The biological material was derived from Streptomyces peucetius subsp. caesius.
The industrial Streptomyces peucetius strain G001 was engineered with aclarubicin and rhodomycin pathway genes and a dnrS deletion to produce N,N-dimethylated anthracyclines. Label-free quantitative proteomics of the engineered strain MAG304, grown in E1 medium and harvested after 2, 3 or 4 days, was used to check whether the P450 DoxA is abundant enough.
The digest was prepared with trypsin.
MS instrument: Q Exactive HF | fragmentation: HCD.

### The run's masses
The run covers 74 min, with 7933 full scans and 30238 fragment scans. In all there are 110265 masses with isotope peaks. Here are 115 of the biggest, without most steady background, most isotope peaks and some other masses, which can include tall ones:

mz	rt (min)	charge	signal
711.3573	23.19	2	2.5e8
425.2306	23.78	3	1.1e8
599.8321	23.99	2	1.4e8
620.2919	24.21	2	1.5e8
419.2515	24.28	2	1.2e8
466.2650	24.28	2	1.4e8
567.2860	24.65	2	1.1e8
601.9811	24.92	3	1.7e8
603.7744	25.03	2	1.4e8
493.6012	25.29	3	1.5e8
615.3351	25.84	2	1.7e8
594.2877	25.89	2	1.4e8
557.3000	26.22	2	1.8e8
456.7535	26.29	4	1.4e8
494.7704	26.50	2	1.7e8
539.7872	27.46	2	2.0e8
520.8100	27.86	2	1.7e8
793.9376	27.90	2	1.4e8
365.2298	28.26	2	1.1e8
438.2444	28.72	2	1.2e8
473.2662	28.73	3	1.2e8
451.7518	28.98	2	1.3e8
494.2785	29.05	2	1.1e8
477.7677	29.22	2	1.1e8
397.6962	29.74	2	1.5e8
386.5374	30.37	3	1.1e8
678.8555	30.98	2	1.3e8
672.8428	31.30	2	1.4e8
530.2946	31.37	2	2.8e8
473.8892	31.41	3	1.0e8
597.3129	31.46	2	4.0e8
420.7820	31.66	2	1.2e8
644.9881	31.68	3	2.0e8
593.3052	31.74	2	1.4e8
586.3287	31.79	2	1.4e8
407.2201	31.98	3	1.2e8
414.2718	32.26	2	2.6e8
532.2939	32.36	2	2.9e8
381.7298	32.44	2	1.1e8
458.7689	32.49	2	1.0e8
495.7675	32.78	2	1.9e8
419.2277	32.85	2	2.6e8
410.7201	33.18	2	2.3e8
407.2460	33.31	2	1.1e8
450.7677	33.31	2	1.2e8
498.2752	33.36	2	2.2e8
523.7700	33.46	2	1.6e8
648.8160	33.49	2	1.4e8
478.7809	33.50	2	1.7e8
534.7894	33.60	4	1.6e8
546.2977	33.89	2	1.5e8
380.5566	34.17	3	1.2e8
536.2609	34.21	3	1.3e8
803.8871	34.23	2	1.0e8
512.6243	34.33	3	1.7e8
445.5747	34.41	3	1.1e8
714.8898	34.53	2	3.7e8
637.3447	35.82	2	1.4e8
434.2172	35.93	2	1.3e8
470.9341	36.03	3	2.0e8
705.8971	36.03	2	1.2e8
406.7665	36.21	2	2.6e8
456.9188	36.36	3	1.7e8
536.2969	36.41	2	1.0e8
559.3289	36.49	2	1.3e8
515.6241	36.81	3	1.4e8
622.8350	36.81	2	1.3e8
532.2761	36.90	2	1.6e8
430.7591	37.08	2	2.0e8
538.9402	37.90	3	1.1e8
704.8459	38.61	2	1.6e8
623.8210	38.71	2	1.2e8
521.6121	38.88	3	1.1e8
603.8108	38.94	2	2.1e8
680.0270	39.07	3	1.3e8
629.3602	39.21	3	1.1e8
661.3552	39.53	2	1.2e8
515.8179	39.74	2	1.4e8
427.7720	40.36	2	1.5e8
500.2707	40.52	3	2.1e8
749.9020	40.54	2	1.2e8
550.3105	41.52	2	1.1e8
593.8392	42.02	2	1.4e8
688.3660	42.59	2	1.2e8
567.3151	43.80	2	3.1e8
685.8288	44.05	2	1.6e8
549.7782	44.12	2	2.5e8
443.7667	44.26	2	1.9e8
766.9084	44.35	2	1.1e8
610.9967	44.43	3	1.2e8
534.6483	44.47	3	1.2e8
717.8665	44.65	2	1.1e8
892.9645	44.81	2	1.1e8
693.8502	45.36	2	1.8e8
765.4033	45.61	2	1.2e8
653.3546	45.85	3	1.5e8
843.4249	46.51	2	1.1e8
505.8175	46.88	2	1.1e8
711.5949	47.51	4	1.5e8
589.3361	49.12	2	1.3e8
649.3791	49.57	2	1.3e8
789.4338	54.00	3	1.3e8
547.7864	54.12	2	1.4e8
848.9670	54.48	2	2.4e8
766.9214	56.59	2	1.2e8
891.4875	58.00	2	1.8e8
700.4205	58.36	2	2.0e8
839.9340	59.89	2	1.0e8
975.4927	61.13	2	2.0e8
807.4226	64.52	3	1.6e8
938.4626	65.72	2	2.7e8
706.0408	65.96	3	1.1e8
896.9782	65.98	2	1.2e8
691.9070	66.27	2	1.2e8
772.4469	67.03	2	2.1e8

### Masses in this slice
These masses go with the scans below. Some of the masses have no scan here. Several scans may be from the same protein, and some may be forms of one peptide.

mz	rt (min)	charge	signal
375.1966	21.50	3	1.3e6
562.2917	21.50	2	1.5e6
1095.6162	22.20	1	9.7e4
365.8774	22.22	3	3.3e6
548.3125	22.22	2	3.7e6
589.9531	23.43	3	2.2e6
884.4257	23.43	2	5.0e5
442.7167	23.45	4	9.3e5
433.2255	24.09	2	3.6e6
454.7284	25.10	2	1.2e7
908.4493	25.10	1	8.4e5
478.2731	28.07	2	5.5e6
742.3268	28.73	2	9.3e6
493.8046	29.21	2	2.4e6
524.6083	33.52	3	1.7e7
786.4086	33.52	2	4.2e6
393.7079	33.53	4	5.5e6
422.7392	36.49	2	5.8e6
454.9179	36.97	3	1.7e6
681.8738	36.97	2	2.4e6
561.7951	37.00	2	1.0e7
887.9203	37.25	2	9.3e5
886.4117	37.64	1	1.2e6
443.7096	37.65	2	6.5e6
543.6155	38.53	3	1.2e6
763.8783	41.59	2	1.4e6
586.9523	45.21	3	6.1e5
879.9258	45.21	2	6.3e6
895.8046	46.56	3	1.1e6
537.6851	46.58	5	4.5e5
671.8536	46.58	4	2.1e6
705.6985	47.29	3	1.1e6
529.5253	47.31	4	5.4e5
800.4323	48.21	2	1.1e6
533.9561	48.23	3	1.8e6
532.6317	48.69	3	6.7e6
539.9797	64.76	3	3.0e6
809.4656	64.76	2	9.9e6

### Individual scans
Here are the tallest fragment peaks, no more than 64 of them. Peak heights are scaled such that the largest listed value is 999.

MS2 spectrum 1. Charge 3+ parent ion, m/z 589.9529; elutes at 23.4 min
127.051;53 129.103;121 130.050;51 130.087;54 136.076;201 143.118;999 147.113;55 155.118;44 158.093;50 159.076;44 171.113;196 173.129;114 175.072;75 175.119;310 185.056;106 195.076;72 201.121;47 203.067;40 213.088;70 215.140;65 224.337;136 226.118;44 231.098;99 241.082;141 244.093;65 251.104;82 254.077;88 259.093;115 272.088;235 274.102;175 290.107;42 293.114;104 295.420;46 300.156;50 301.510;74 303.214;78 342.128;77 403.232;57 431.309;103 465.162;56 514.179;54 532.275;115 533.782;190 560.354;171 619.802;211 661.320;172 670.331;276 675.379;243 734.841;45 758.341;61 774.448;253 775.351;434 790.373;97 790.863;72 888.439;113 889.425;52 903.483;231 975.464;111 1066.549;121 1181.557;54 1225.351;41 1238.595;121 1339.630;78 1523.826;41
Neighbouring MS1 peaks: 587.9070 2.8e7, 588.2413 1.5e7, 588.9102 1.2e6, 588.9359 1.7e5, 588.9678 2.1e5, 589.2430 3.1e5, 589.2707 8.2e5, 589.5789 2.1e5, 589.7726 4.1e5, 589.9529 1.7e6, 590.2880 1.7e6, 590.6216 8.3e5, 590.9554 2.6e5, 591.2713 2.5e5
Explained peaks:
y1+	175.12
y2+	303.21
y3+	431.31
y4+	560.35
y5+	675.38
y6+	774.45
y7+	903.48
y8+	1066.55
y8++	533.78
y9+	1181.56
y10+	1238.60
y10++	619.80
y11+	1339.63
y11++	670.33
y12++	734.84
b2+	171.11
b3+	300.16
y1-NH3+	158.09
y11-H2O++	661.32
y13-H2O++	790.37
y13-NH3++	790.86
a2+	143.12
TG internal	159.08
ET-H2O internal	213.09
ET internal	231.10
EE-H2O internal	241.08
EE internal	259.09
TGD internal	274.10
YE internal	293.11
GDYE internal	465.16
immonium Y	136.08
ID: GIEETGDYEVDEKKR
Chance of being right: 0.99
From: Protein translocase subunit SecA (secA, A0ABY6I8V9)

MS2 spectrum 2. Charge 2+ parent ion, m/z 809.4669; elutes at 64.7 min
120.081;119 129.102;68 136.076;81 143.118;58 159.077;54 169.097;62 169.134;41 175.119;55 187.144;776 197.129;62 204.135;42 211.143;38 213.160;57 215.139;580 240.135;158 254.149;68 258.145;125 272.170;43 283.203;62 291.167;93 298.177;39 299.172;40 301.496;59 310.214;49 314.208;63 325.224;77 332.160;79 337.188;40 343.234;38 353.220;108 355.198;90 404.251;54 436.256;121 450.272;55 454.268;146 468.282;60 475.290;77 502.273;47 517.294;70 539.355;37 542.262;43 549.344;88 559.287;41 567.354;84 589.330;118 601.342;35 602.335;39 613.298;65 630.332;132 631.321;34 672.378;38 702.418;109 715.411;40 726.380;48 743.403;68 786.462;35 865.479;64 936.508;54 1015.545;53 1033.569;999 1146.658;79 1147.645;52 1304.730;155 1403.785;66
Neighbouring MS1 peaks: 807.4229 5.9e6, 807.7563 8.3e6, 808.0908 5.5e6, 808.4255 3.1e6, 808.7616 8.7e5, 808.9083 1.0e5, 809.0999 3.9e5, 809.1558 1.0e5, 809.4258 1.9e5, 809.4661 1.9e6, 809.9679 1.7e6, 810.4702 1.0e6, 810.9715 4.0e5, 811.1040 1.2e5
Explained peaks:
y2+	204.14
y3+	291.17
y4+	404.25
y5+	475.29
y6+	589.33
y7+	702.42
y8+	865.48
y9+	936.51
y10+	1033.57
y10++	517.29
y11+	1146.66
y13+	1304.73
y14+	1403.79
b2+	215.14
b3+	314.21
y1-H2O+	129.10
y10-H2O+	1015.55
b2-H2O+	197.13
b4-H2O+	353.22
b5-H2O+	454.27
b6-H2O+	567.35
a2+	187.14
GT internal	159.08
PA internal	169.10
LP internal	211.14
LV internal	213.16
VGT-H2O internal	240.14
VGT internal	258.15
LNA internal	299.17
PAY internal	332.16
PAYLN internal	559.29
immonium Y	136.08
ID: TLVGTLPAYLNALSGK
Chance of being right: 0.99
From: Protein translocase subunit SecA (secA, A0ABY6I8V9)

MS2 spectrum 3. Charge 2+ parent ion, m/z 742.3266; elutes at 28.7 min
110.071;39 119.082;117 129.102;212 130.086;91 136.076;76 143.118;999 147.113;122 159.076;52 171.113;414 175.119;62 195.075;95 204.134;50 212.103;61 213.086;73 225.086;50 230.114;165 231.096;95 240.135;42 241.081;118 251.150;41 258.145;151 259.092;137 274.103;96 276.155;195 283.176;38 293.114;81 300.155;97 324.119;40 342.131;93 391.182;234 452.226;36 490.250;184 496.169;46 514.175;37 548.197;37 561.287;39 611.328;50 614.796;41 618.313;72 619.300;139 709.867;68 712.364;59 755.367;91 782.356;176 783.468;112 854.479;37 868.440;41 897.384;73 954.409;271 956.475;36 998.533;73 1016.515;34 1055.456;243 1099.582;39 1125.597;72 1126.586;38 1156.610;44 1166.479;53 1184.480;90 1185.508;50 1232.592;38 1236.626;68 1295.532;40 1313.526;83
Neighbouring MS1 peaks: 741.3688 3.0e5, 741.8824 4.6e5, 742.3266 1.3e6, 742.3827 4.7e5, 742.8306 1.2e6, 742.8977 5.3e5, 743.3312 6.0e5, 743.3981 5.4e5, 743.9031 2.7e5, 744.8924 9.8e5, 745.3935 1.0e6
Compared with scan 1, the neutral mass is about 284.20 Da lighter. Shared peaks include scan 1's b2+ and b3+. Moved by the same mass: scan 1's y3+ to 147.11 (y1+ here), y4+ to 276.16 (y2+ here), y5+ to 391.18 (y3+ here), y6+ to 490.25 (y4+ here), y8+ to 782.36 (y6+ here).
Explained peaks:
y1+	147.11
y2+	276.16
y3+	391.18
y4+	490.25
y6+	782.36
y7+	897.38
y8+	954.41
y9+	1055.46
y11+	1313.53
b2+	171.11
b3+	300.16
y1-H2O+	129.10
y1-NH3+	130.09
y2-H2O+	258.15
y10-H2O+	1166.48
y11-H2O+	1295.53
a2+	143.12
TG internal	159.08
ET-H2O internal	213.09
ET internal	231.10
EE-H2O internal	241.08
EE internal	259.09
TGD internal	274.10
YE internal	293.11
immonium Y	136.08
ID: GIEETGDYEVDEK
Chance of being right: 0.99
From: Protein translocase subunit SecA (secA, A0ABY6I8V9)

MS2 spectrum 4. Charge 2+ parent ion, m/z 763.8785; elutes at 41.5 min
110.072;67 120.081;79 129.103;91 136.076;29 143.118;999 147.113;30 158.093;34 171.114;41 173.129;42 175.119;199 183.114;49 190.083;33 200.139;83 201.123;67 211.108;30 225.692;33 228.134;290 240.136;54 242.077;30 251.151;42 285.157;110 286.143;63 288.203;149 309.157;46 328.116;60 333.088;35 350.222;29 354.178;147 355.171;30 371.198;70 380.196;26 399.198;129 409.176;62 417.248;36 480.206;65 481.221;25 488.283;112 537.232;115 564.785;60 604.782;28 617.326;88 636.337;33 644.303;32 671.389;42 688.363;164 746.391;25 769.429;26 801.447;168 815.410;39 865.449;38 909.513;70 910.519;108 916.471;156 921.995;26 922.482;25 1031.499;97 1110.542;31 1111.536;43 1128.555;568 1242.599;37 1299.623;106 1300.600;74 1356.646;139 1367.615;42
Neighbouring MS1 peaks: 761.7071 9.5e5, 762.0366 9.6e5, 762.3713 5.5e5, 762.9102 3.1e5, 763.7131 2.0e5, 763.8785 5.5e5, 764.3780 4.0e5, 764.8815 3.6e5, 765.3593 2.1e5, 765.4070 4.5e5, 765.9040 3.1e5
Explained peaks:
y1+	175.12
y2+	288.20
y3+	417.25
y4+	488.28
y5+	617.33
y6+	688.36
y7+	801.45
y8+	916.47
y9+	1031.50
y10+	1128.56
y10++	564.79
y11+	1242.60
y12+	1299.62
y13+	1356.65
b1+	171.11
b2+	228.13
b3+	285.16
b4+	399.20
y1-NH3+	158.09
y10-H2O+	1110.54
y10-NH3+	1111.54
a1+	143.12
a2+	200.14
PDD internal	328.12
ID: (cam)-LGGNPDDLAEAELR
Chance of being right: 0.85
From: Protein translocase subunit SecA (secA, A0ABY6I8V9)

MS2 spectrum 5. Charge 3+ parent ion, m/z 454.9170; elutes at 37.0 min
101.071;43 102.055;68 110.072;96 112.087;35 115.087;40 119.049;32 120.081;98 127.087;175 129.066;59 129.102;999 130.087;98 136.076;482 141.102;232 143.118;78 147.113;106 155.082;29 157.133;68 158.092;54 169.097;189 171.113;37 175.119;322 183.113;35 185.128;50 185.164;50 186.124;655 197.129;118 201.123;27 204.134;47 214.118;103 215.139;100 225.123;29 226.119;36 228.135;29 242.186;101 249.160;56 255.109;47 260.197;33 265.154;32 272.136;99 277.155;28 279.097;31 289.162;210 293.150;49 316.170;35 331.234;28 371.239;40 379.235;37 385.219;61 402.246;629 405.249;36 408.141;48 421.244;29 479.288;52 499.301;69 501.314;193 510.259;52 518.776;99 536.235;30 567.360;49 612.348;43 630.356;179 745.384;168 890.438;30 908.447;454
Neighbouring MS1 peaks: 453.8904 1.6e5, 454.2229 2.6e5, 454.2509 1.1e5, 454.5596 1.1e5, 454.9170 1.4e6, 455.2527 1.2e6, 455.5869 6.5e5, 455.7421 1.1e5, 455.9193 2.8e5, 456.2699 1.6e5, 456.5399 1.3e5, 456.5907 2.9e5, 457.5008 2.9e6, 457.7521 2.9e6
Explained peaks:
y1+	175.12
y2+	289.16
y3+	402.25
y4+	501.31
y5+	630.36
y6+	745.38
y7+	908.45
y8++	518.78
b2+	214.12
y1-NH3+	158.09
y2-NH3+	272.14
y3-NH3+	385.22
y5-H2O+	612.35
y7-H2O+	890.44
y8-NH3++	510.26
a2+	186.12
LN internal	228.14
LK internal	242.19
YD internal	279.10
LKY internal	405.25
YDE internal	408.14
KYDE internal	536.24
immonium E	102.06
immonium R-NH3	112.09
immonium Y	136.08
ID: NVLKYDEVLNR
Chance of being right: 0.99
From: Protein translocase subunit SecA (secA, A0ABY6I8V9)

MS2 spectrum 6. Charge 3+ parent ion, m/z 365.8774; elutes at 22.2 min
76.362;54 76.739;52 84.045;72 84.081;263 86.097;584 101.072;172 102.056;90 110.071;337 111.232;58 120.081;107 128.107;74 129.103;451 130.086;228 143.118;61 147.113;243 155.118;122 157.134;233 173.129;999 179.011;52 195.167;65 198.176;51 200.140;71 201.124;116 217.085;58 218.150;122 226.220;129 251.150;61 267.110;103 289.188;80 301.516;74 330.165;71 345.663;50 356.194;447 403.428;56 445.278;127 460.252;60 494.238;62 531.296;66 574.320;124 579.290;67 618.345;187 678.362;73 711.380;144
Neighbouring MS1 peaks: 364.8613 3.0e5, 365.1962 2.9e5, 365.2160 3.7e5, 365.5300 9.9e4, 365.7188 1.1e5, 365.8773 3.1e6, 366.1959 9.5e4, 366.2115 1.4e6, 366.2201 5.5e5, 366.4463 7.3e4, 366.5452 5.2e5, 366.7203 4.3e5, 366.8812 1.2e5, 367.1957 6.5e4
Explained peaks:
y1+	147.11
y2+	218.15
y5+	445.28
y6+	574.32
y7+	711.38
y7++	356.19
b2+	201.12
y1-H2O+	129.10
y1-NH3+	130.09
y2-H2O+	200.14
a2+	173.13
IH internal	251.15
HE internal	267.11
immonium E-H2O	84.05
immonium K-NH3	84.08
immonium L/I	86.10
immonium E	102.06
immonium H	110.07
ID: TVAIHEAGVAK
Chance of being right: 0.99
From: Protein translocase subunit SecA (secA, A0ABY6I8V9)

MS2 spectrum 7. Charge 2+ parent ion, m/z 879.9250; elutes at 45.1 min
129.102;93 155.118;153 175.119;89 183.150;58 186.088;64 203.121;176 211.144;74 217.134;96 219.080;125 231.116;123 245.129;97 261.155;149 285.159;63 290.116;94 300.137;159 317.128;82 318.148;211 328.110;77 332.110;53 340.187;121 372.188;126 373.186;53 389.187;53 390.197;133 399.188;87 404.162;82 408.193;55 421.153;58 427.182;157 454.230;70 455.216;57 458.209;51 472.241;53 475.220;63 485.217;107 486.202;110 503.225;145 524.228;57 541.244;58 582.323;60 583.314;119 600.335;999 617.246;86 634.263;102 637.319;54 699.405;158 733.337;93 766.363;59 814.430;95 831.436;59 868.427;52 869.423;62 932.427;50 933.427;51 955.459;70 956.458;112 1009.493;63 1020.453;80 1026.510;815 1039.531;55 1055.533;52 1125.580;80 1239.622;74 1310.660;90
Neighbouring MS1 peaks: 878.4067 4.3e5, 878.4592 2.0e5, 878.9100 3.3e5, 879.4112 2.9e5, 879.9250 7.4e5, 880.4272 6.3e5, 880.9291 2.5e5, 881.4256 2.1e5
Explained peaks:
y2+	261.16
y3+	390.20
y5+	600.34
y6+	699.41
y7+	814.43
y9+	1026.51
y10+	1125.58
y11+	1239.62
y12+	1310.66
b2+	231.12
b3+	318.15
b6+	634.26
b7+	733.34
y1-H2O+	129.10
y3-H2O+	372.19
y5-H2O+	582.32
y5-NH3+	583.31
y9-NH3+	1009.49
b3-H2O+	300.14
b6-NH3+	617.25
a2+	203.12
PI-CO internal	183.15
AN internal	186.09
PI internal	211.14
MS internal	219.08
SMA internal	290.12
MAN internal	317.13
PIE internal	340.19
SMAN internal	404.16
VPDD internal	427.18
PIEN internal	454.23
PDDVPI internal	637.32
ID: VMSMANVPDDVPIENK
Chance of being right: 0.99
From: Protein translocase subunit SecA (secA, A0ABY6I8V9)

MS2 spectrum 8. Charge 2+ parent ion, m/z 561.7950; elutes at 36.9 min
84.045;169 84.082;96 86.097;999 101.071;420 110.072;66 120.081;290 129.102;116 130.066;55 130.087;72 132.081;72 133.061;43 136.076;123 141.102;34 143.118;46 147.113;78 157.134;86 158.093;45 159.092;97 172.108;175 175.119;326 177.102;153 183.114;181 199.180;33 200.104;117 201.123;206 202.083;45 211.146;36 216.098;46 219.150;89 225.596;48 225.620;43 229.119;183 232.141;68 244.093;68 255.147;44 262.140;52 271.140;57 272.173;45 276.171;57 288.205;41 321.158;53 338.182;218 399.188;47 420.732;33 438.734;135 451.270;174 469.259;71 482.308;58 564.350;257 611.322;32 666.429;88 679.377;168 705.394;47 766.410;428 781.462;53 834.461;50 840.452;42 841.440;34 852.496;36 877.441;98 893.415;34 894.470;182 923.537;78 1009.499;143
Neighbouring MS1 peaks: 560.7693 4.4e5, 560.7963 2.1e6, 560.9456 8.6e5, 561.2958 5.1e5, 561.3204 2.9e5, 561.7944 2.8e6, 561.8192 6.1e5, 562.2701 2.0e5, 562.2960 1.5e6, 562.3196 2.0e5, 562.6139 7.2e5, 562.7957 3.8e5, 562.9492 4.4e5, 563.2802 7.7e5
Explained peaks:
y1+	175.12
y2+	338.18
y3+	451.27
y4+	564.35
y5+	679.38
y6+	766.41
y7+	894.47
y8+	1009.50
b2+	229.12
y1-NH3+	158.09
y2-NH3+	321.16
y7-NH3+	877.44
y7-H2O++	438.73
a2+	201.12
QS internal	216.10
DQ internal	244.09
immonium Q-NH3	84.05
immonium L/I	86.10
immonium Q	101.07
immonium Y	136.08
ID: LDQSDLIYR
Chance of being right: 0.99
From: Protein translocase subunit SecA (secA, A0ABY6I8V9)

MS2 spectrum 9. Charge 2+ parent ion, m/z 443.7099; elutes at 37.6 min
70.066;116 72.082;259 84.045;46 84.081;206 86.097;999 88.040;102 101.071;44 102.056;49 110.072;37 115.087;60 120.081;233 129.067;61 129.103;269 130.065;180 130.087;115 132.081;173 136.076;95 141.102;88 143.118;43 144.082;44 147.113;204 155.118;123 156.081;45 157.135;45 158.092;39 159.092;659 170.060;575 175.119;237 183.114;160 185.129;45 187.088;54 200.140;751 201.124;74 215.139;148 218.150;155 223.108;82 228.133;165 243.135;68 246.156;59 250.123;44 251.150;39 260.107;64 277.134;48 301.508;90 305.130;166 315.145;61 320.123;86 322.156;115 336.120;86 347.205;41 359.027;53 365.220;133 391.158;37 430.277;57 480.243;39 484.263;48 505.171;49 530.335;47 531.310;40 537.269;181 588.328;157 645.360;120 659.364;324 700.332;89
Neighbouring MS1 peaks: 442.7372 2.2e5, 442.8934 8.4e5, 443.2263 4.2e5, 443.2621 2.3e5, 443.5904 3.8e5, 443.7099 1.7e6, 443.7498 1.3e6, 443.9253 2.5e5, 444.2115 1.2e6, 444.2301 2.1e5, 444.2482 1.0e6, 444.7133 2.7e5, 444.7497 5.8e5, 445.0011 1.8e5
Explained peaks:
y1+	147.11
y2+	218.15
y3+	365.22
y4+	480.24
y5+	537.27
y6+	700.33
y1-H2O+	129.10
y1-NH3+	130.09
y2-H2O+	200.14
y2-NH3+	201.12
a2+	322.16
GDF internal	320.12
YGD internal	336.12
immonium K-NH3	84.08
immonium D	88.04
immonium F	120.08
immonium Y	136.08
immonium W	159.09
ID: WYGDFAK
Chance of being right: 0.99
From: Protein translocase subunit SecA (secA, A0ABY6I8V9)

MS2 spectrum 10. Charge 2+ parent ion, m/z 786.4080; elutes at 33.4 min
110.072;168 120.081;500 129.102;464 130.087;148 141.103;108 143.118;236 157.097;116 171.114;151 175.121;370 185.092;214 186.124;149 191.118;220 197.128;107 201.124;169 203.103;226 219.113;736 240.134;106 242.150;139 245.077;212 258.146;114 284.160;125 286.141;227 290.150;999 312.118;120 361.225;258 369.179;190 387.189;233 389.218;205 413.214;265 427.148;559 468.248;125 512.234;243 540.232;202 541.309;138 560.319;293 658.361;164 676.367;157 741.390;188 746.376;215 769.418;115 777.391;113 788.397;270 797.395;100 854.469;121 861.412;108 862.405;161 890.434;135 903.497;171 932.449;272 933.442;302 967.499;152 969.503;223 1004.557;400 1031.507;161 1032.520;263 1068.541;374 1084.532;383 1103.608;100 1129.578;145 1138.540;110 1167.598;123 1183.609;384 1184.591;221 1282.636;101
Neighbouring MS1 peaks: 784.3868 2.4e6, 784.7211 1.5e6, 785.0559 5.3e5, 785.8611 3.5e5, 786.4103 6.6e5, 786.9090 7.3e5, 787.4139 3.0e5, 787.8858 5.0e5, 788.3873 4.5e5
Explained peaks:
y3+	413.21
y4+	541.31
y6+	741.39
y7+	854.47
y8+	969.50
y9+	1084.53
y10+	1183.61
b2+	219.11
b3+	290.15
b4+	389.22
b10+	1031.51
y1-H2O+	129.10
y1-NH3+	130.09
y2-H2O+	258.15
a2+	191.12
a4+	361.23
prec-H2O++	777.39
AAV internal	242.15
immonium H	110.07
immonium F	120.08
ID: FAAVVDDIAEKHEK
Chance of being right: 0.99
From: Protein translocase subunit SecA (secA, A0ABY6I8V9)

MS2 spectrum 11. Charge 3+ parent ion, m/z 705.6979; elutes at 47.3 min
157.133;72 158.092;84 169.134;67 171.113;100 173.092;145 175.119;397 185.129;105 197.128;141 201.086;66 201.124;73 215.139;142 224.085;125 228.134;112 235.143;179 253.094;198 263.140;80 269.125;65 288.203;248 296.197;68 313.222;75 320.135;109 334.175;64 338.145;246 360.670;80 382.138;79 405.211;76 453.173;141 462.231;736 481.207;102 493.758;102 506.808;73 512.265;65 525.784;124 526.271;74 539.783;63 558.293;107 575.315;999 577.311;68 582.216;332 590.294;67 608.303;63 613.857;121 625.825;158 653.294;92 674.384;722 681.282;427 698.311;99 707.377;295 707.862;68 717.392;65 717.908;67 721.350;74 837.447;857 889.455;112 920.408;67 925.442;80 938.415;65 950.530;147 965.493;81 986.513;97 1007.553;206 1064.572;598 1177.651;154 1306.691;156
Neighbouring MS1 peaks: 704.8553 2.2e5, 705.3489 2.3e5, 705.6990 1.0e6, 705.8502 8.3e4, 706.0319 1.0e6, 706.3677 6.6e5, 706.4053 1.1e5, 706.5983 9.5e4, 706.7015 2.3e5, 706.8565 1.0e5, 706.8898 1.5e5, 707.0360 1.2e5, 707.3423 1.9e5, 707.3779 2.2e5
Explained peaks:
y1+	175.12
y3+	405.21
y4+	462.23
y5+	575.32
y6+	674.38
y7+	837.45
y8+	950.53
y9+	1007.55
y10+	1064.57
y11+	1177.65
y12+	1306.69
y13++	717.91
b2+	201.09
b3+	338.15
b4+	453.17
b5+	582.22
b6+	681.28
b8+	938.42
b13++	721.35
y1-NH3+	158.09
y5-NH3+	558.29
b3-H2O+	320.14
b8-H2O+	920.41
a2+	173.09
LG internal	171.11
LGG internal	228.13
YV-CO internal	235.14
HD internal	253.09
YV internal	263.14
GLY internal	334.18
EHD internal	382.14
HDEV internal	481.21
ID: AEHDEVKELGGLYVLGTER
Chance of being right: 0.99
From: Protein translocase subunit SecA (secA, A0ABY6I8V9)

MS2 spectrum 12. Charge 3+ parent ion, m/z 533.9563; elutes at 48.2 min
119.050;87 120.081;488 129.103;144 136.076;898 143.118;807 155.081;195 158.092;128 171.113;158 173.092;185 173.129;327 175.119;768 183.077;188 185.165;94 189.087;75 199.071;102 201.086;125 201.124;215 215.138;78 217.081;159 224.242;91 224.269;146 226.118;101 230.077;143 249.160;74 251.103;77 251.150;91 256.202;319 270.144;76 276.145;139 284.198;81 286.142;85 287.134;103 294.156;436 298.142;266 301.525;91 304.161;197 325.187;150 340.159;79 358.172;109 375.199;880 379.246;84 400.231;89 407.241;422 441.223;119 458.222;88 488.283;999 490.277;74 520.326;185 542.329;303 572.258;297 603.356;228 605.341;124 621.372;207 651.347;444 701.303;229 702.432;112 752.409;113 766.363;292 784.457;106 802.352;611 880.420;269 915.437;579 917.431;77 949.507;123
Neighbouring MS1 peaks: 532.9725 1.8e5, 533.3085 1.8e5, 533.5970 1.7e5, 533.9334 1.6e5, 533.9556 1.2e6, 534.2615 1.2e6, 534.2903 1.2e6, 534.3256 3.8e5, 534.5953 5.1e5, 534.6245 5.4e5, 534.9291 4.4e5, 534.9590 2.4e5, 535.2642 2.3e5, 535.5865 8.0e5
Explained peaks:
y1+	175.12
y2+	304.16
y3+	375.20
y4+	488.28
y5+	651.35
y7+	880.42
b3+	294.16
b4+	407.24
b5+	520.33
b6+	621.37
b9+	949.51
y1-NH3+	158.09
y2-NH3+	287.13
y3-NH3+	358.17
b3-H2O+	276.15
b6-H2O+	603.36
b7-H2O+	702.43
a2+	129.10
a4+	379.25
TV-CO internal	173.13
TV internal	201.12
IT internal	215.14
ND internal	230.08
HI internal	251.15
immonium Y	136.08
ID: GVHIITVNDYLAER
Chance of being right: 0.50
Close rivals: GVHLITVNDYLAER (confidence 0.50)
These differ only by I and L, which have the same mass.
From: Protein translocase subunit SecA (secA, A0ABY6I8V9)
Likely also present: EAGLDTVLTEMHER, charge 3, m/z 534.26; its peaks: b2+ 201.09, y3+ 441.22, y4+ 572.26, y5+ 701.30, y6+ 802.35, y7+ 915.44

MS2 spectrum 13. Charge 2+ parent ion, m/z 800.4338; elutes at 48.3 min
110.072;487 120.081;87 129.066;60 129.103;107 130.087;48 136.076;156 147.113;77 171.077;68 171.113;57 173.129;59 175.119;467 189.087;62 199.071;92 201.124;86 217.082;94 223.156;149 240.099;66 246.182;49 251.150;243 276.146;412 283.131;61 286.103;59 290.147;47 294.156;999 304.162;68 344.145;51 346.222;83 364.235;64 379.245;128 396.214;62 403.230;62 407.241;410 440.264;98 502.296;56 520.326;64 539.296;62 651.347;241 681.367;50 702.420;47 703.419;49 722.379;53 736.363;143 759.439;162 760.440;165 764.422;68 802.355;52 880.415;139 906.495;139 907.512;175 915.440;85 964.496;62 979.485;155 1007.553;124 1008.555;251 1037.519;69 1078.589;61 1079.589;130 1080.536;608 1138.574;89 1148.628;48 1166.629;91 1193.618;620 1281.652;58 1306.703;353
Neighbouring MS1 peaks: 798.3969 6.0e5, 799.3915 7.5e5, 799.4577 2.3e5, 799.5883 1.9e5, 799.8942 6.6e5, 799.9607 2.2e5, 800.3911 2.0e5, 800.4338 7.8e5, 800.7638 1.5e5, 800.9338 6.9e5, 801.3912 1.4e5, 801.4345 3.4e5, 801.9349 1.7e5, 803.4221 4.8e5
Explained peaks:
y1+	175.12
y2+	304.16
y5+	651.35
y7+	880.42
y8+	979.49
y9+	1080.54
y10+	1193.62
y11+	1306.70
y12++	722.38
b3+	294.16
b4+	407.24
b5+	520.33
b3-H2O+	276.15
a2+	129.10
a4+	379.25
TV-CO internal	173.13
TV internal	201.12
HI-CO internal	223.16
HI internal	251.15
HII internal	364.24
immonium H	110.07
immonium Y	136.08
ID: GVHIITVNDYLAER
Chance of being right: 0.50
Close rivals: GVHLITVNDYLAER (confidence 0.50)
These differ only by I and L, which have the same mass.
From: Protein translocase subunit SecA (secA, A0ABY6I8V9)
Likely also present: ESTDSATFGSLVIDR, charge 2, m/z 799.39; its peaks: b2+ 217.08, y2+ 290.15, y3+ 403.23, y4+ 502.30, y6+ 702.42, y7+ 759.44, y9+ 1007.55, y10+ 1078.59

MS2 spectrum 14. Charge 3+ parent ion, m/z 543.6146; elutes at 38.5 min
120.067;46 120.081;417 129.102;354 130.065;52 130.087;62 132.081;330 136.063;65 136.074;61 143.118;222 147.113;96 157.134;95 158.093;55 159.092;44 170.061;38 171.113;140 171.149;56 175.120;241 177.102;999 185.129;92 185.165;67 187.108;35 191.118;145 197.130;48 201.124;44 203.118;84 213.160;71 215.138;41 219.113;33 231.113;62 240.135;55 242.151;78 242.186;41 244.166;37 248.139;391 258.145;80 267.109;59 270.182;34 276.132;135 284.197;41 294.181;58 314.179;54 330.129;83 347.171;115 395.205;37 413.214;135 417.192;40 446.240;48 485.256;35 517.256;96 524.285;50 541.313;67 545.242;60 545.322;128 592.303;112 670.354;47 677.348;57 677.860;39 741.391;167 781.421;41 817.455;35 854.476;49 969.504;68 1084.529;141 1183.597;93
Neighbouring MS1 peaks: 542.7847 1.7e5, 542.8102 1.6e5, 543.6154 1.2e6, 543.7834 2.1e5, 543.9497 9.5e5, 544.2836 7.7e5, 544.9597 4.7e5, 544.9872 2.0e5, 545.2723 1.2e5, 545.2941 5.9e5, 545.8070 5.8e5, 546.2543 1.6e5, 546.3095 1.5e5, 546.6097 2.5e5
Against scan 10, the neutral mass is about 57.02 Da heavier. Shared peaks include scan 10's y3+, y4+, y6+, y7+, y8+, y9+ and y10+. Moved by the same mass: that scan's b2+ to 276.13, b3+ to 347.17, b4+ to 446.24.
Explained peaks:
y1+	147.11
y3+	413.21
y4+	541.31
y5+	670.35
y6+	741.39
y7+	854.48
y8+	969.50
y8++	485.26
y9+	1084.53
y10+	1183.60
y10++	592.30
b2+	276.13
b3+	347.17
b4+	446.24
b12++	677.35
y1-H2O+	129.10
y1-NH3+	130.09
y2-H2O+	258.15
y3-H2O+	395.21
y4-NH3+	524.29
a1+	177.10
a2+	248.14
AV-CO internal	143.12
IA-CO internal	157.13
AV internal	171.11
IA internal	185.13
AAV internal	242.15
HE internal	267.11
AVV internal	270.18
VDD internal	330.13
immonium F	120.08
ID: (cam)-FAAVVDDIAEKHEK
Chance of being right: 0.60
From: Protein translocase subunit SecA (secA, A0ABY6I8V9), if the peptide is right

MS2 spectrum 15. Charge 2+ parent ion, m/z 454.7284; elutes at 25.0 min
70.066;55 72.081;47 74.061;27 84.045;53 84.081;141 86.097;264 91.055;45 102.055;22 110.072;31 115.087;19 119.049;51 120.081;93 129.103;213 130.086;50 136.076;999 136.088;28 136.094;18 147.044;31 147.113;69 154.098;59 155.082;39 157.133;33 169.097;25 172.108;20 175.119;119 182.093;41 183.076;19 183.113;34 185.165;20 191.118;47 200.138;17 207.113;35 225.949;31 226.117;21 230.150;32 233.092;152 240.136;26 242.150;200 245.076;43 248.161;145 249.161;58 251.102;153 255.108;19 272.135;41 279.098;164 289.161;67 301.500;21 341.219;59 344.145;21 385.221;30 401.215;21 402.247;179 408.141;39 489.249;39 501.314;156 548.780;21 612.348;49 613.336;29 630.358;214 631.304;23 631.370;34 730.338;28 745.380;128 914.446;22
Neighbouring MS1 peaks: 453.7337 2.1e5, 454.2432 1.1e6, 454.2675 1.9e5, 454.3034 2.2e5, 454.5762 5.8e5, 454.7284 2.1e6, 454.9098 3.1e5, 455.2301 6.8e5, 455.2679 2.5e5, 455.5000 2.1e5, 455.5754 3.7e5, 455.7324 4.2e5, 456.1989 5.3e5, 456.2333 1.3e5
Against scan 5, the neutral mass is about 454.29 Da lighter. Shared peaks include scan 5's y1+, y2+, y3+, y4+, y5+ and y6+.
Explained peaks:
y1+	175.12
y2+	289.16
y3+	402.25
y4+	501.31
y5+	630.36
y6+	745.38
b2+	279.10
b3+	408.14
y2-NH3+	272.14
y3-NH3+	385.22
y5-H2O+	612.35
y5-NH3+	613.34
a2+	251.10
DE internal	245.08
DEV internal	344.15
immonium V	72.08
immonium E-H2O	84.05
immonium L/I	86.10
immonium E	102.06
immonium Y	136.08
ID: YDEVLNR
Chance of being right: 0.99
From: Protein translocase subunit SecA (secA, A0ABY6I8V9)

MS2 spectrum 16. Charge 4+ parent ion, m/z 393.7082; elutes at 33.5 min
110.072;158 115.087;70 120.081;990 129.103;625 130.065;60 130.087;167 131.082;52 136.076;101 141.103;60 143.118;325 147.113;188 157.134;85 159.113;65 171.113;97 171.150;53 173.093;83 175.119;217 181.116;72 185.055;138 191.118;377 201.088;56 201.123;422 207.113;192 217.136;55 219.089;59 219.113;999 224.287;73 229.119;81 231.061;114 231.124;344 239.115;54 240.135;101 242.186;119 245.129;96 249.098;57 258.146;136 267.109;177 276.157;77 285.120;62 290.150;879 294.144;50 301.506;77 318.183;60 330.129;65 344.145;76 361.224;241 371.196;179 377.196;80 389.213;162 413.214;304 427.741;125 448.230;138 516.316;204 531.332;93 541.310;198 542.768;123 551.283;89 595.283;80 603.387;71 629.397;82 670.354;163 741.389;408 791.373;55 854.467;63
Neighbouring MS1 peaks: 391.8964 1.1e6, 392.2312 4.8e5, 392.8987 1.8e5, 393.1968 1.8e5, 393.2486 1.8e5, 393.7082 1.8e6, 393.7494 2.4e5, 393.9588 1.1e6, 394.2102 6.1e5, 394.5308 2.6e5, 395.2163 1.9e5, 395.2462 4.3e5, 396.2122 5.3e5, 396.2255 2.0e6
The same neutral mass as scan 10, in a different charge state and at about the same time. Shared peaks include scan 10's b2+, b3+, y3+, y4+, y6+ and y7+.
Explained peaks:
y1+	147.11
y2+	276.16
y3+	413.21
y3++	207.11
y4+	541.31
y5+	670.35
y6+	741.39
y6++	371.20
y7+	854.47
y7++	427.74
y9++	542.77
b2+	219.11
b3+	290.15
y1-H2O+	129.10
y1-NH3+	130.09
y2-H2O+	258.15
a2+	191.12
AV-CO internal	143.12
AV internal	171.11
AE-CO internal	173.09
AE internal	201.09
DI-CO internal	201.12
DI internal	229.12
DD internal	231.06
HE-CO internal	239.12
HE-H2O internal	249.10
HE internal	267.11
VDD internal	330.13
DDI internal	344.15
immonium H	110.07
immonium F	120.08
ID: FAAVVDDIAEKHEK
Chance of being right: 0.99
From: Protein translocase subunit SecA (secA, A0ABY6I8V9)

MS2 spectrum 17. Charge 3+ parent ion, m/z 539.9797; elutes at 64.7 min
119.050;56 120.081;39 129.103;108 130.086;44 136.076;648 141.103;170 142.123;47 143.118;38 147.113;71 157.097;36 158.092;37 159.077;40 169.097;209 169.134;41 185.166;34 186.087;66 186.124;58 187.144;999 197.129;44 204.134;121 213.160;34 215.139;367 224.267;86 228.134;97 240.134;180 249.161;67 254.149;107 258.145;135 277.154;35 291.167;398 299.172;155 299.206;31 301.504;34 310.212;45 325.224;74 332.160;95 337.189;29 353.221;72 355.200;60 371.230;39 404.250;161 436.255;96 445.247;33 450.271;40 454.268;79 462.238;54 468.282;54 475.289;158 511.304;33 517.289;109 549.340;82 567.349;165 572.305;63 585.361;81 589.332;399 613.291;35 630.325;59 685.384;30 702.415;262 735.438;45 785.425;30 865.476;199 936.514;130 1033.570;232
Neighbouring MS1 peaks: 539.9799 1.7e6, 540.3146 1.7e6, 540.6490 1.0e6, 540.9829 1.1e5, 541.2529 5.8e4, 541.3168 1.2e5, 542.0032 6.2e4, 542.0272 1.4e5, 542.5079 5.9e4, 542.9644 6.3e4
Same neutral mass as scan 2, in a different charge state and at about the same time. Shared peaks include that scan's y4+, y5+, y6+, y7+, y8+, y9+, y10+ and y10++.
Explained peaks:
y1+	147.11
y2+	204.13
y3+	291.17
y4+	404.25
y5+	475.29
y6+	589.33
y7+	702.42
y8+	865.48
y9+	936.51
y10+	1033.57
y10++	517.29
b2+	215.14
b4+	371.23
b6+	585.36
y1-H2O+	129.10
y1-NH3+	130.09
y2-H2O+	186.12
y6-NH3+	572.31
y7-NH3+	685.38
b2-H2O+	197.13
b4-H2O+	353.22
b5-H2O+	454.27
b6-H2O+	567.35
b8-H2O+	735.44
a2+	187.14
PA-CO internal	141.10
VG internal	157.10
NA-CO internal	158.09
GT internal	159.08
PA internal	169.10
LV-CO internal	185.17
NA internal	186.09
LV internal	213.16
LN internal	228.13
VGT-H2O internal	240.13
YL-CO internal	249.16
VGT internal	258.15
YL internal	277.15
LNA internal	299.17
PAY internal	332.16
LPAY internal	445.25
AYLN internal	462.24
PAYLNA internal	630.33
immonium Y	136.08
ID: TLVGTLPAYLNALSGK
Chance of being right: 0.99
From: Protein translocase subunit SecA (secA, A0ABY6I8V9)

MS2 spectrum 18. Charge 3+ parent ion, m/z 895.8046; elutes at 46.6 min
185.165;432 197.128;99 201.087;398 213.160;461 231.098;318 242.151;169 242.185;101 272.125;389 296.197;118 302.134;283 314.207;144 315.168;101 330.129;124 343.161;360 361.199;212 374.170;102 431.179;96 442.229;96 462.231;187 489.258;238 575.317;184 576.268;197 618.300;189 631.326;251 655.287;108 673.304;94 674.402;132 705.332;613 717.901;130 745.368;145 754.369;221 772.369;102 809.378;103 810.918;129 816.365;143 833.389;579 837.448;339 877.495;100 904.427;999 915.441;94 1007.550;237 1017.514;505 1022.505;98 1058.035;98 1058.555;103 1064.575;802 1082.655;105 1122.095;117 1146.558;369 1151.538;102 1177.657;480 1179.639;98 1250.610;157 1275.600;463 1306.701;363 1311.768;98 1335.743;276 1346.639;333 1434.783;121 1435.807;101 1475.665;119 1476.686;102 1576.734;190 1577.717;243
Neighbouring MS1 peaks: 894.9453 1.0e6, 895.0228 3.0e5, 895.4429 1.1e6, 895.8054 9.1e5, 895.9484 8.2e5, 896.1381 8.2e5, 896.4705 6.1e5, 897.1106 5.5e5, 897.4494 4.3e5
Explained peaks:
y4+	462.23
y5+	575.32
y7+	837.45
y9+	1007.55
y10+	1064.58
y11+	1177.66
y12+	1306.70
y13+	1434.78
y13++	717.90
y19++	1058.04
y20++	1122.10
b2+	201.09
b3+	272.13
b4+	343.16
b5+	442.23
b10+	1022.51
b11+	1151.54
b11++	576.27
b12+	1250.61
b14++	754.37
b15++	810.92
b14-H2O++	745.37
a4+	315.17
AAV internal	242.15
ID: AEAAVKAEHDEVKELGGLYVLGTER with an M+1 precursor
Chance of being right: 0.99
From: Protein translocase subunit SecA (secA, A0ABY6I8V9)

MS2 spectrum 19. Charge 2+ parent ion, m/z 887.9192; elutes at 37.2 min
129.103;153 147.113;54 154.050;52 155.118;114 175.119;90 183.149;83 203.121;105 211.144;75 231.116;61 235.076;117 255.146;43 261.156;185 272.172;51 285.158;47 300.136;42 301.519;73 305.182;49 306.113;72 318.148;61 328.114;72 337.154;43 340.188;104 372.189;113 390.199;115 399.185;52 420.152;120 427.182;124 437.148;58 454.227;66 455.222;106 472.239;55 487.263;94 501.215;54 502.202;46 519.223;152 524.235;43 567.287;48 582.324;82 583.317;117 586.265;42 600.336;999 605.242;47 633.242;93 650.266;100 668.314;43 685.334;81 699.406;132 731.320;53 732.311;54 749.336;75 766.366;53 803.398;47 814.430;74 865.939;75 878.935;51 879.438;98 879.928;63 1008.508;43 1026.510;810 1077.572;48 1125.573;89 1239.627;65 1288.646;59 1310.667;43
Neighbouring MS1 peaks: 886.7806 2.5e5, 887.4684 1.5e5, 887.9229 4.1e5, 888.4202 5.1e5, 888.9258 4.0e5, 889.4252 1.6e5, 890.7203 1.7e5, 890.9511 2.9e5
Against scan 7, the neutral mass is about 15.99 Da heavier. Shared peaks include scan 7's y3+, y5+, y6+, y7+, y9+, y10+, y11+ and y12+. Moved by the same mass: that scan's b6+ to 650.27, b7+ to 749.34.
Explained peaks:
y1+	147.11
y2+	261.16
y3+	390.20
y5+	600.34
y6+	699.41
y7+	814.43
y9+	1026.51
y10+	1125.57
y11+	1239.63
y12+	1310.67
b2+	231.12
b3+	318.15
b6+	650.27
b7+	749.34
y1-H2O+	129.10
y3-H2O+	372.19
y5-H2O+	582.32
y9-H2O+	1008.51
b3-H2O+	300.14
b6-CH4SO+	586.27
b6-NH3+	633.24
b7-CH4SO+	685.33
b7-H2O+	731.32
b7-NH3+	732.31
a2+	203.12
PI-CO internal	183.15
PI internal	211.14
SM(ox) internal	235.08
ANV internal	285.16
SM(ox)A internal	306.11
PDD internal	328.11
PIE internal	340.19
SM(ox)AN internal	420.15
VPDD internal	427.18
PIEN internal	454.23
PDDVP internal	524.24
ID: VMSM(ox)ANVPDDVPIENK
Chance of being right: 0.99
From: Protein translocase subunit SecA (secA, A0ABY6I8V9)

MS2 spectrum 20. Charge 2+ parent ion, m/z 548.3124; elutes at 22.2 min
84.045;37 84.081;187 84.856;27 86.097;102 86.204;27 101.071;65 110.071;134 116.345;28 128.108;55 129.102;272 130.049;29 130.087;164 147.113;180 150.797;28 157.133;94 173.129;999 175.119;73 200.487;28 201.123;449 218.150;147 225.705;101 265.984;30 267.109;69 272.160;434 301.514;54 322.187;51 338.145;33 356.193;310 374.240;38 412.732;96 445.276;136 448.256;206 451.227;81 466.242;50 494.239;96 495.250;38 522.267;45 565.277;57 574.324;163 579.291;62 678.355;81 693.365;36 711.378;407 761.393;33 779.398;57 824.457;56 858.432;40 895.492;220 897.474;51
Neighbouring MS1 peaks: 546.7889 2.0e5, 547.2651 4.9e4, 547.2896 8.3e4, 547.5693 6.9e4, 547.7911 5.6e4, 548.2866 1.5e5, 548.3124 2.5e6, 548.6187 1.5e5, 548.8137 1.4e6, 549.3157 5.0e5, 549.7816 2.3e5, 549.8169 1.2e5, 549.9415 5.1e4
The same neutral mass as scan 6, in a different charge state and at about the same time. Shared peaks include scan 6's b2+, y1+, y2+, y5+, y6+, y7+ and y7++.
Explained peaks:
y1+	147.11
y2+	218.15
y4+	374.24
y5+	445.28
y6+	574.32
y7+	711.38
y7++	356.19
y8+	824.46
y8++	412.73
y9+	895.49
y9++	448.26
b2+	201.12
b3+	272.16
b8+	779.40
y1-H2O+	129.10
y1-NH3+	130.09
y7-H2O+	693.37
b8-H2O+	761.39
a2+	173.13
HE internal	267.11
AIH internal	322.19
HEA internal	338.15
AIHE internal	451.23
immonium E-H2O	84.05
immonium K-NH3	84.08
immonium L/I	86.10
immonium H	110.07
ID: TVAIHEAGVAK
Chance of being right: 0.99
From: Protein translocase subunit SecA (secA, A0ABY6I8V9)

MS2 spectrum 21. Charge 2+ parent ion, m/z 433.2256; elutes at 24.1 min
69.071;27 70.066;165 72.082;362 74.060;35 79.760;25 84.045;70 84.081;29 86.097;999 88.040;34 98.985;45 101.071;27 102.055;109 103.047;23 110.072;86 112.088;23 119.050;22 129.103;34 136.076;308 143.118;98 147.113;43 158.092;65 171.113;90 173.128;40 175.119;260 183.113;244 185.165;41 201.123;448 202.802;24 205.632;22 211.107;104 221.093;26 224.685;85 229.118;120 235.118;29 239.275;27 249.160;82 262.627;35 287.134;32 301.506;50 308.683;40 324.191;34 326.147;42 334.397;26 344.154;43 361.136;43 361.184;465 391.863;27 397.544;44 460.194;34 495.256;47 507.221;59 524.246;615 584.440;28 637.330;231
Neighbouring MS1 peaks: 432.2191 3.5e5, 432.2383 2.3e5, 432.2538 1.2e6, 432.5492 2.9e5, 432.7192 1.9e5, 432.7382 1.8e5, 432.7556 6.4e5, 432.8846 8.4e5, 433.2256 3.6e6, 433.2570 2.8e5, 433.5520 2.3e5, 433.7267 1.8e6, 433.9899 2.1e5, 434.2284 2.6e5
Explained peaks:
y1+	175.12
y3+	361.18
y4+	524.25
y4++	262.63
y5+	637.33
b2+	229.12
y1-NH3+	158.09
y2-NH3+	287.13
y3-NH3+	344.15
y4-NH3+	507.22
b2-H2O+	211.11
b3-H2O+	324.19
a1+	102.06
a2+	201.12
YG internal	221.09
immonium V	72.08
immonium E-H2O	84.05
immonium L/I	86.10
immonium R-NH3	112.09
immonium Y	136.08
ID: EVIYGER
Chance of being right: 0.95
From: Protein translocase subunit SecA (secA, A0ABY6I8V9)

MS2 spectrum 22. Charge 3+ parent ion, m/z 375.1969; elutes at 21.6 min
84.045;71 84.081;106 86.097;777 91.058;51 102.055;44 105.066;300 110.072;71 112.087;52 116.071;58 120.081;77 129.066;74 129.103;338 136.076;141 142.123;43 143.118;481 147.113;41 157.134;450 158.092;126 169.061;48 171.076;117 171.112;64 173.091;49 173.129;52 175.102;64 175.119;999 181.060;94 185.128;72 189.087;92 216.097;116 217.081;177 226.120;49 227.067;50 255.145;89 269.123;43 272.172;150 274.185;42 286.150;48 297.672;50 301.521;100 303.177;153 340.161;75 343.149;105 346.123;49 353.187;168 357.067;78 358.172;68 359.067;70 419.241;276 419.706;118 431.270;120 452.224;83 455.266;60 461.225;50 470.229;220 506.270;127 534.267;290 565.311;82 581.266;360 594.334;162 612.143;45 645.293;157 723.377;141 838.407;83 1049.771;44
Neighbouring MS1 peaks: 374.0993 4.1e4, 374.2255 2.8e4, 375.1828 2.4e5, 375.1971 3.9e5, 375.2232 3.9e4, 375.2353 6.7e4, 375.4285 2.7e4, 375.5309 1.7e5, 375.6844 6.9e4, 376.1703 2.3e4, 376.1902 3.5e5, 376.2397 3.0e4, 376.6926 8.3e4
Explained peaks:
y1+	175.12
y2+	303.18
y3+	431.27
y4+	594.33
y4++	297.67
y5+	723.38
y6+	838.41
y6++	419.71
y7++	470.23
b2+	185.13
y1-NH3+	158.09
y2-NH3+	286.15
y5-H2O++	353.19
y7-H2O++	461.23
a2+	157.13
TD-CO internal	189.09
TD internal	217.08
TDE internal	346.12
immonium E-H2O	84.05
immonium K-NH3	84.08
immonium L/I	86.10
immonium E	102.06
immonium R-NH3	112.09
immonium Y	136.08
ID: ALTDEYKQR
Chance of being right: 0.99
From: Protein translocase subunit SecA (secA, A0ABY6I8V9)

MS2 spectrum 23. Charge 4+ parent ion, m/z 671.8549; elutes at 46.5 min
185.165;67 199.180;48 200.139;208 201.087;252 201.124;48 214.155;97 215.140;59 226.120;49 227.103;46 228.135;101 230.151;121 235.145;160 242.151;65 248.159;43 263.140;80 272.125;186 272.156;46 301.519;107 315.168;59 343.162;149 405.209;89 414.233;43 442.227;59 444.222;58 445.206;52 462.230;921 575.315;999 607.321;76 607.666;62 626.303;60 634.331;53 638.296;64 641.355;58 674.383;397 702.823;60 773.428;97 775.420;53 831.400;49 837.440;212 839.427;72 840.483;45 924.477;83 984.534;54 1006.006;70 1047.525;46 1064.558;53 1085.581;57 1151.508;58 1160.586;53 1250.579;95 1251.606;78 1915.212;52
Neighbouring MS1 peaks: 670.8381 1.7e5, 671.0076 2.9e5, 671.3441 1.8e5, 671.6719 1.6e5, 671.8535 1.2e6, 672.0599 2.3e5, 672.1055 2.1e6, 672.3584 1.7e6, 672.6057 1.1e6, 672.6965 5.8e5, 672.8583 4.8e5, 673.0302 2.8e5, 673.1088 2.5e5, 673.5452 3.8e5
Compared with scan 11, the neutral mass is about 569.32 Da heavier. Recurring here: that scan's b2+, y3+, y4+, y5+, y6+, y7+ and y10+. Moved by the same mass, divided by the ion's charge: scan 11's b6+ to 1250.58 (b12+ here), b13++ to 1006.01 (b19++ here).
Explained peaks:
y3+	405.21
y4+	462.23
y5+	575.32
y6+	674.38
y7+	837.44
y10+	1064.56
b2+	201.09
b3+	272.13
b4+	343.16
b5+	442.23
b7+	641.36
b12+	1250.58
b16++	839.43
b18++	924.48
b19++	1006.01
y4-H2O+	444.22
y4-NH3+	445.21
a4+	315.17
a5+	414.23
KA internal	200.14
LGG internal	228.14
YV-CO internal	235.15
AAV internal	242.15
YV internal	263.14
ID: AEAAVKAEHDEVKELGGLYVLGTER
Chance of being right: 0.99
From: Protein translocase subunit SecA (secA, A0ABY6I8V9)

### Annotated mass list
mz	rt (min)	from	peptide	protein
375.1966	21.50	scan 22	ALTDEYKQR	secA
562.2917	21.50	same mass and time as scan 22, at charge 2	ALTDEYKQR	secA
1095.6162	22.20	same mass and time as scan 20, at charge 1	TVAIHEAGVAK	secA
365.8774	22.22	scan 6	TVAIHEAGVAK	secA
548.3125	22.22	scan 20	TVAIHEAGVAK	secA
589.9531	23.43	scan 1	GIEETGDYEVDEKKR	secA
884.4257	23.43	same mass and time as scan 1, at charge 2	GIEETGDYEVDEKKR	secA
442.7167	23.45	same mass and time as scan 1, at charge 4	GIEETGDYEVDEKKR	secA
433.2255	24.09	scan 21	EVIYGER	secA
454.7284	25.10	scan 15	YDEVLNR	secA
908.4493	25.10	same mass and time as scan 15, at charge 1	YDEVLNR	secA
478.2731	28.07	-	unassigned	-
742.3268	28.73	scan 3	GIEETGDYEVDEK	secA
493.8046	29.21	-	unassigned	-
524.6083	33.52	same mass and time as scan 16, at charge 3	FAAVVDDIAEKHEK	secA
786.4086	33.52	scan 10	FAAVVDDIAEKHEK	secA
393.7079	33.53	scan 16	FAAVVDDIAEKHEK	secA
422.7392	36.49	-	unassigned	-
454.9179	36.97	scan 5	NVLKYDEVLNR	secA
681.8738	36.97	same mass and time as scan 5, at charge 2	NVLKYDEVLNR	secA
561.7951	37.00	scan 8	LDQSDLIYR	secA
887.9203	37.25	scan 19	VMSM(ox)ANVPDDVPIENK	secA
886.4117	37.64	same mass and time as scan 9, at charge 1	WYGDFAK	secA
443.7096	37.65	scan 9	WYGDFAK	secA
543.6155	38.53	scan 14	(cam)-FAAVVDDIAEKHEK (uncertain)	secA, if the peptide is right
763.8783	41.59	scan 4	(cam)-LGGNPDDLAEAELR	secA
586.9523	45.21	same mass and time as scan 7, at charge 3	VMSMANVPDDVPIENK	secA
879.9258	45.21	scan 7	VMSMANVPDDVPIENK	secA
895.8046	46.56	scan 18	AEAAVKAEHDEVKELGGLYVLGTER with an M+1 precursor	secA
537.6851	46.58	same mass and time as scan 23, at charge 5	AEAAVKAEHDEVKELGGLYVLGTER	secA
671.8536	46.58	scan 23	AEAAVKAEHDEVKELGGLYVLGTER	secA
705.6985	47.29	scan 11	AEHDEVKELGGLYVLGTER	secA
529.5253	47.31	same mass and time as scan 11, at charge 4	AEHDEVKELGGLYVLGTER	secA
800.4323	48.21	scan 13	GVHIITVNDYLAER (I or L uncertain)	secA
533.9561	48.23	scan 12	GVHIITVNDYLAER (I or L uncertain)	secA
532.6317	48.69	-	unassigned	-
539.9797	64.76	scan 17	TLVGTLPAYLNALSGK	secA
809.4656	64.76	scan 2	TLVGTLPAYLNALSGK	secA

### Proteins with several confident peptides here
- Scans 1, 2, 3, 4, 5, 6, 7, 8, 9, 10, 11, 12, 13, 15, 16, 17, 18, 19, 20, 21, 22 and 23: 16 peptides of Protein translocase subunit SecA (secA, A0ABY6I8V9). These scans cover residues 43-51, 107-136, 233-239, 255-280, 413-421, 427-440, 507-520, 544-568, 613-628, 651-661 and 664-670 of its 938 residues. Scan 14 may belong here too.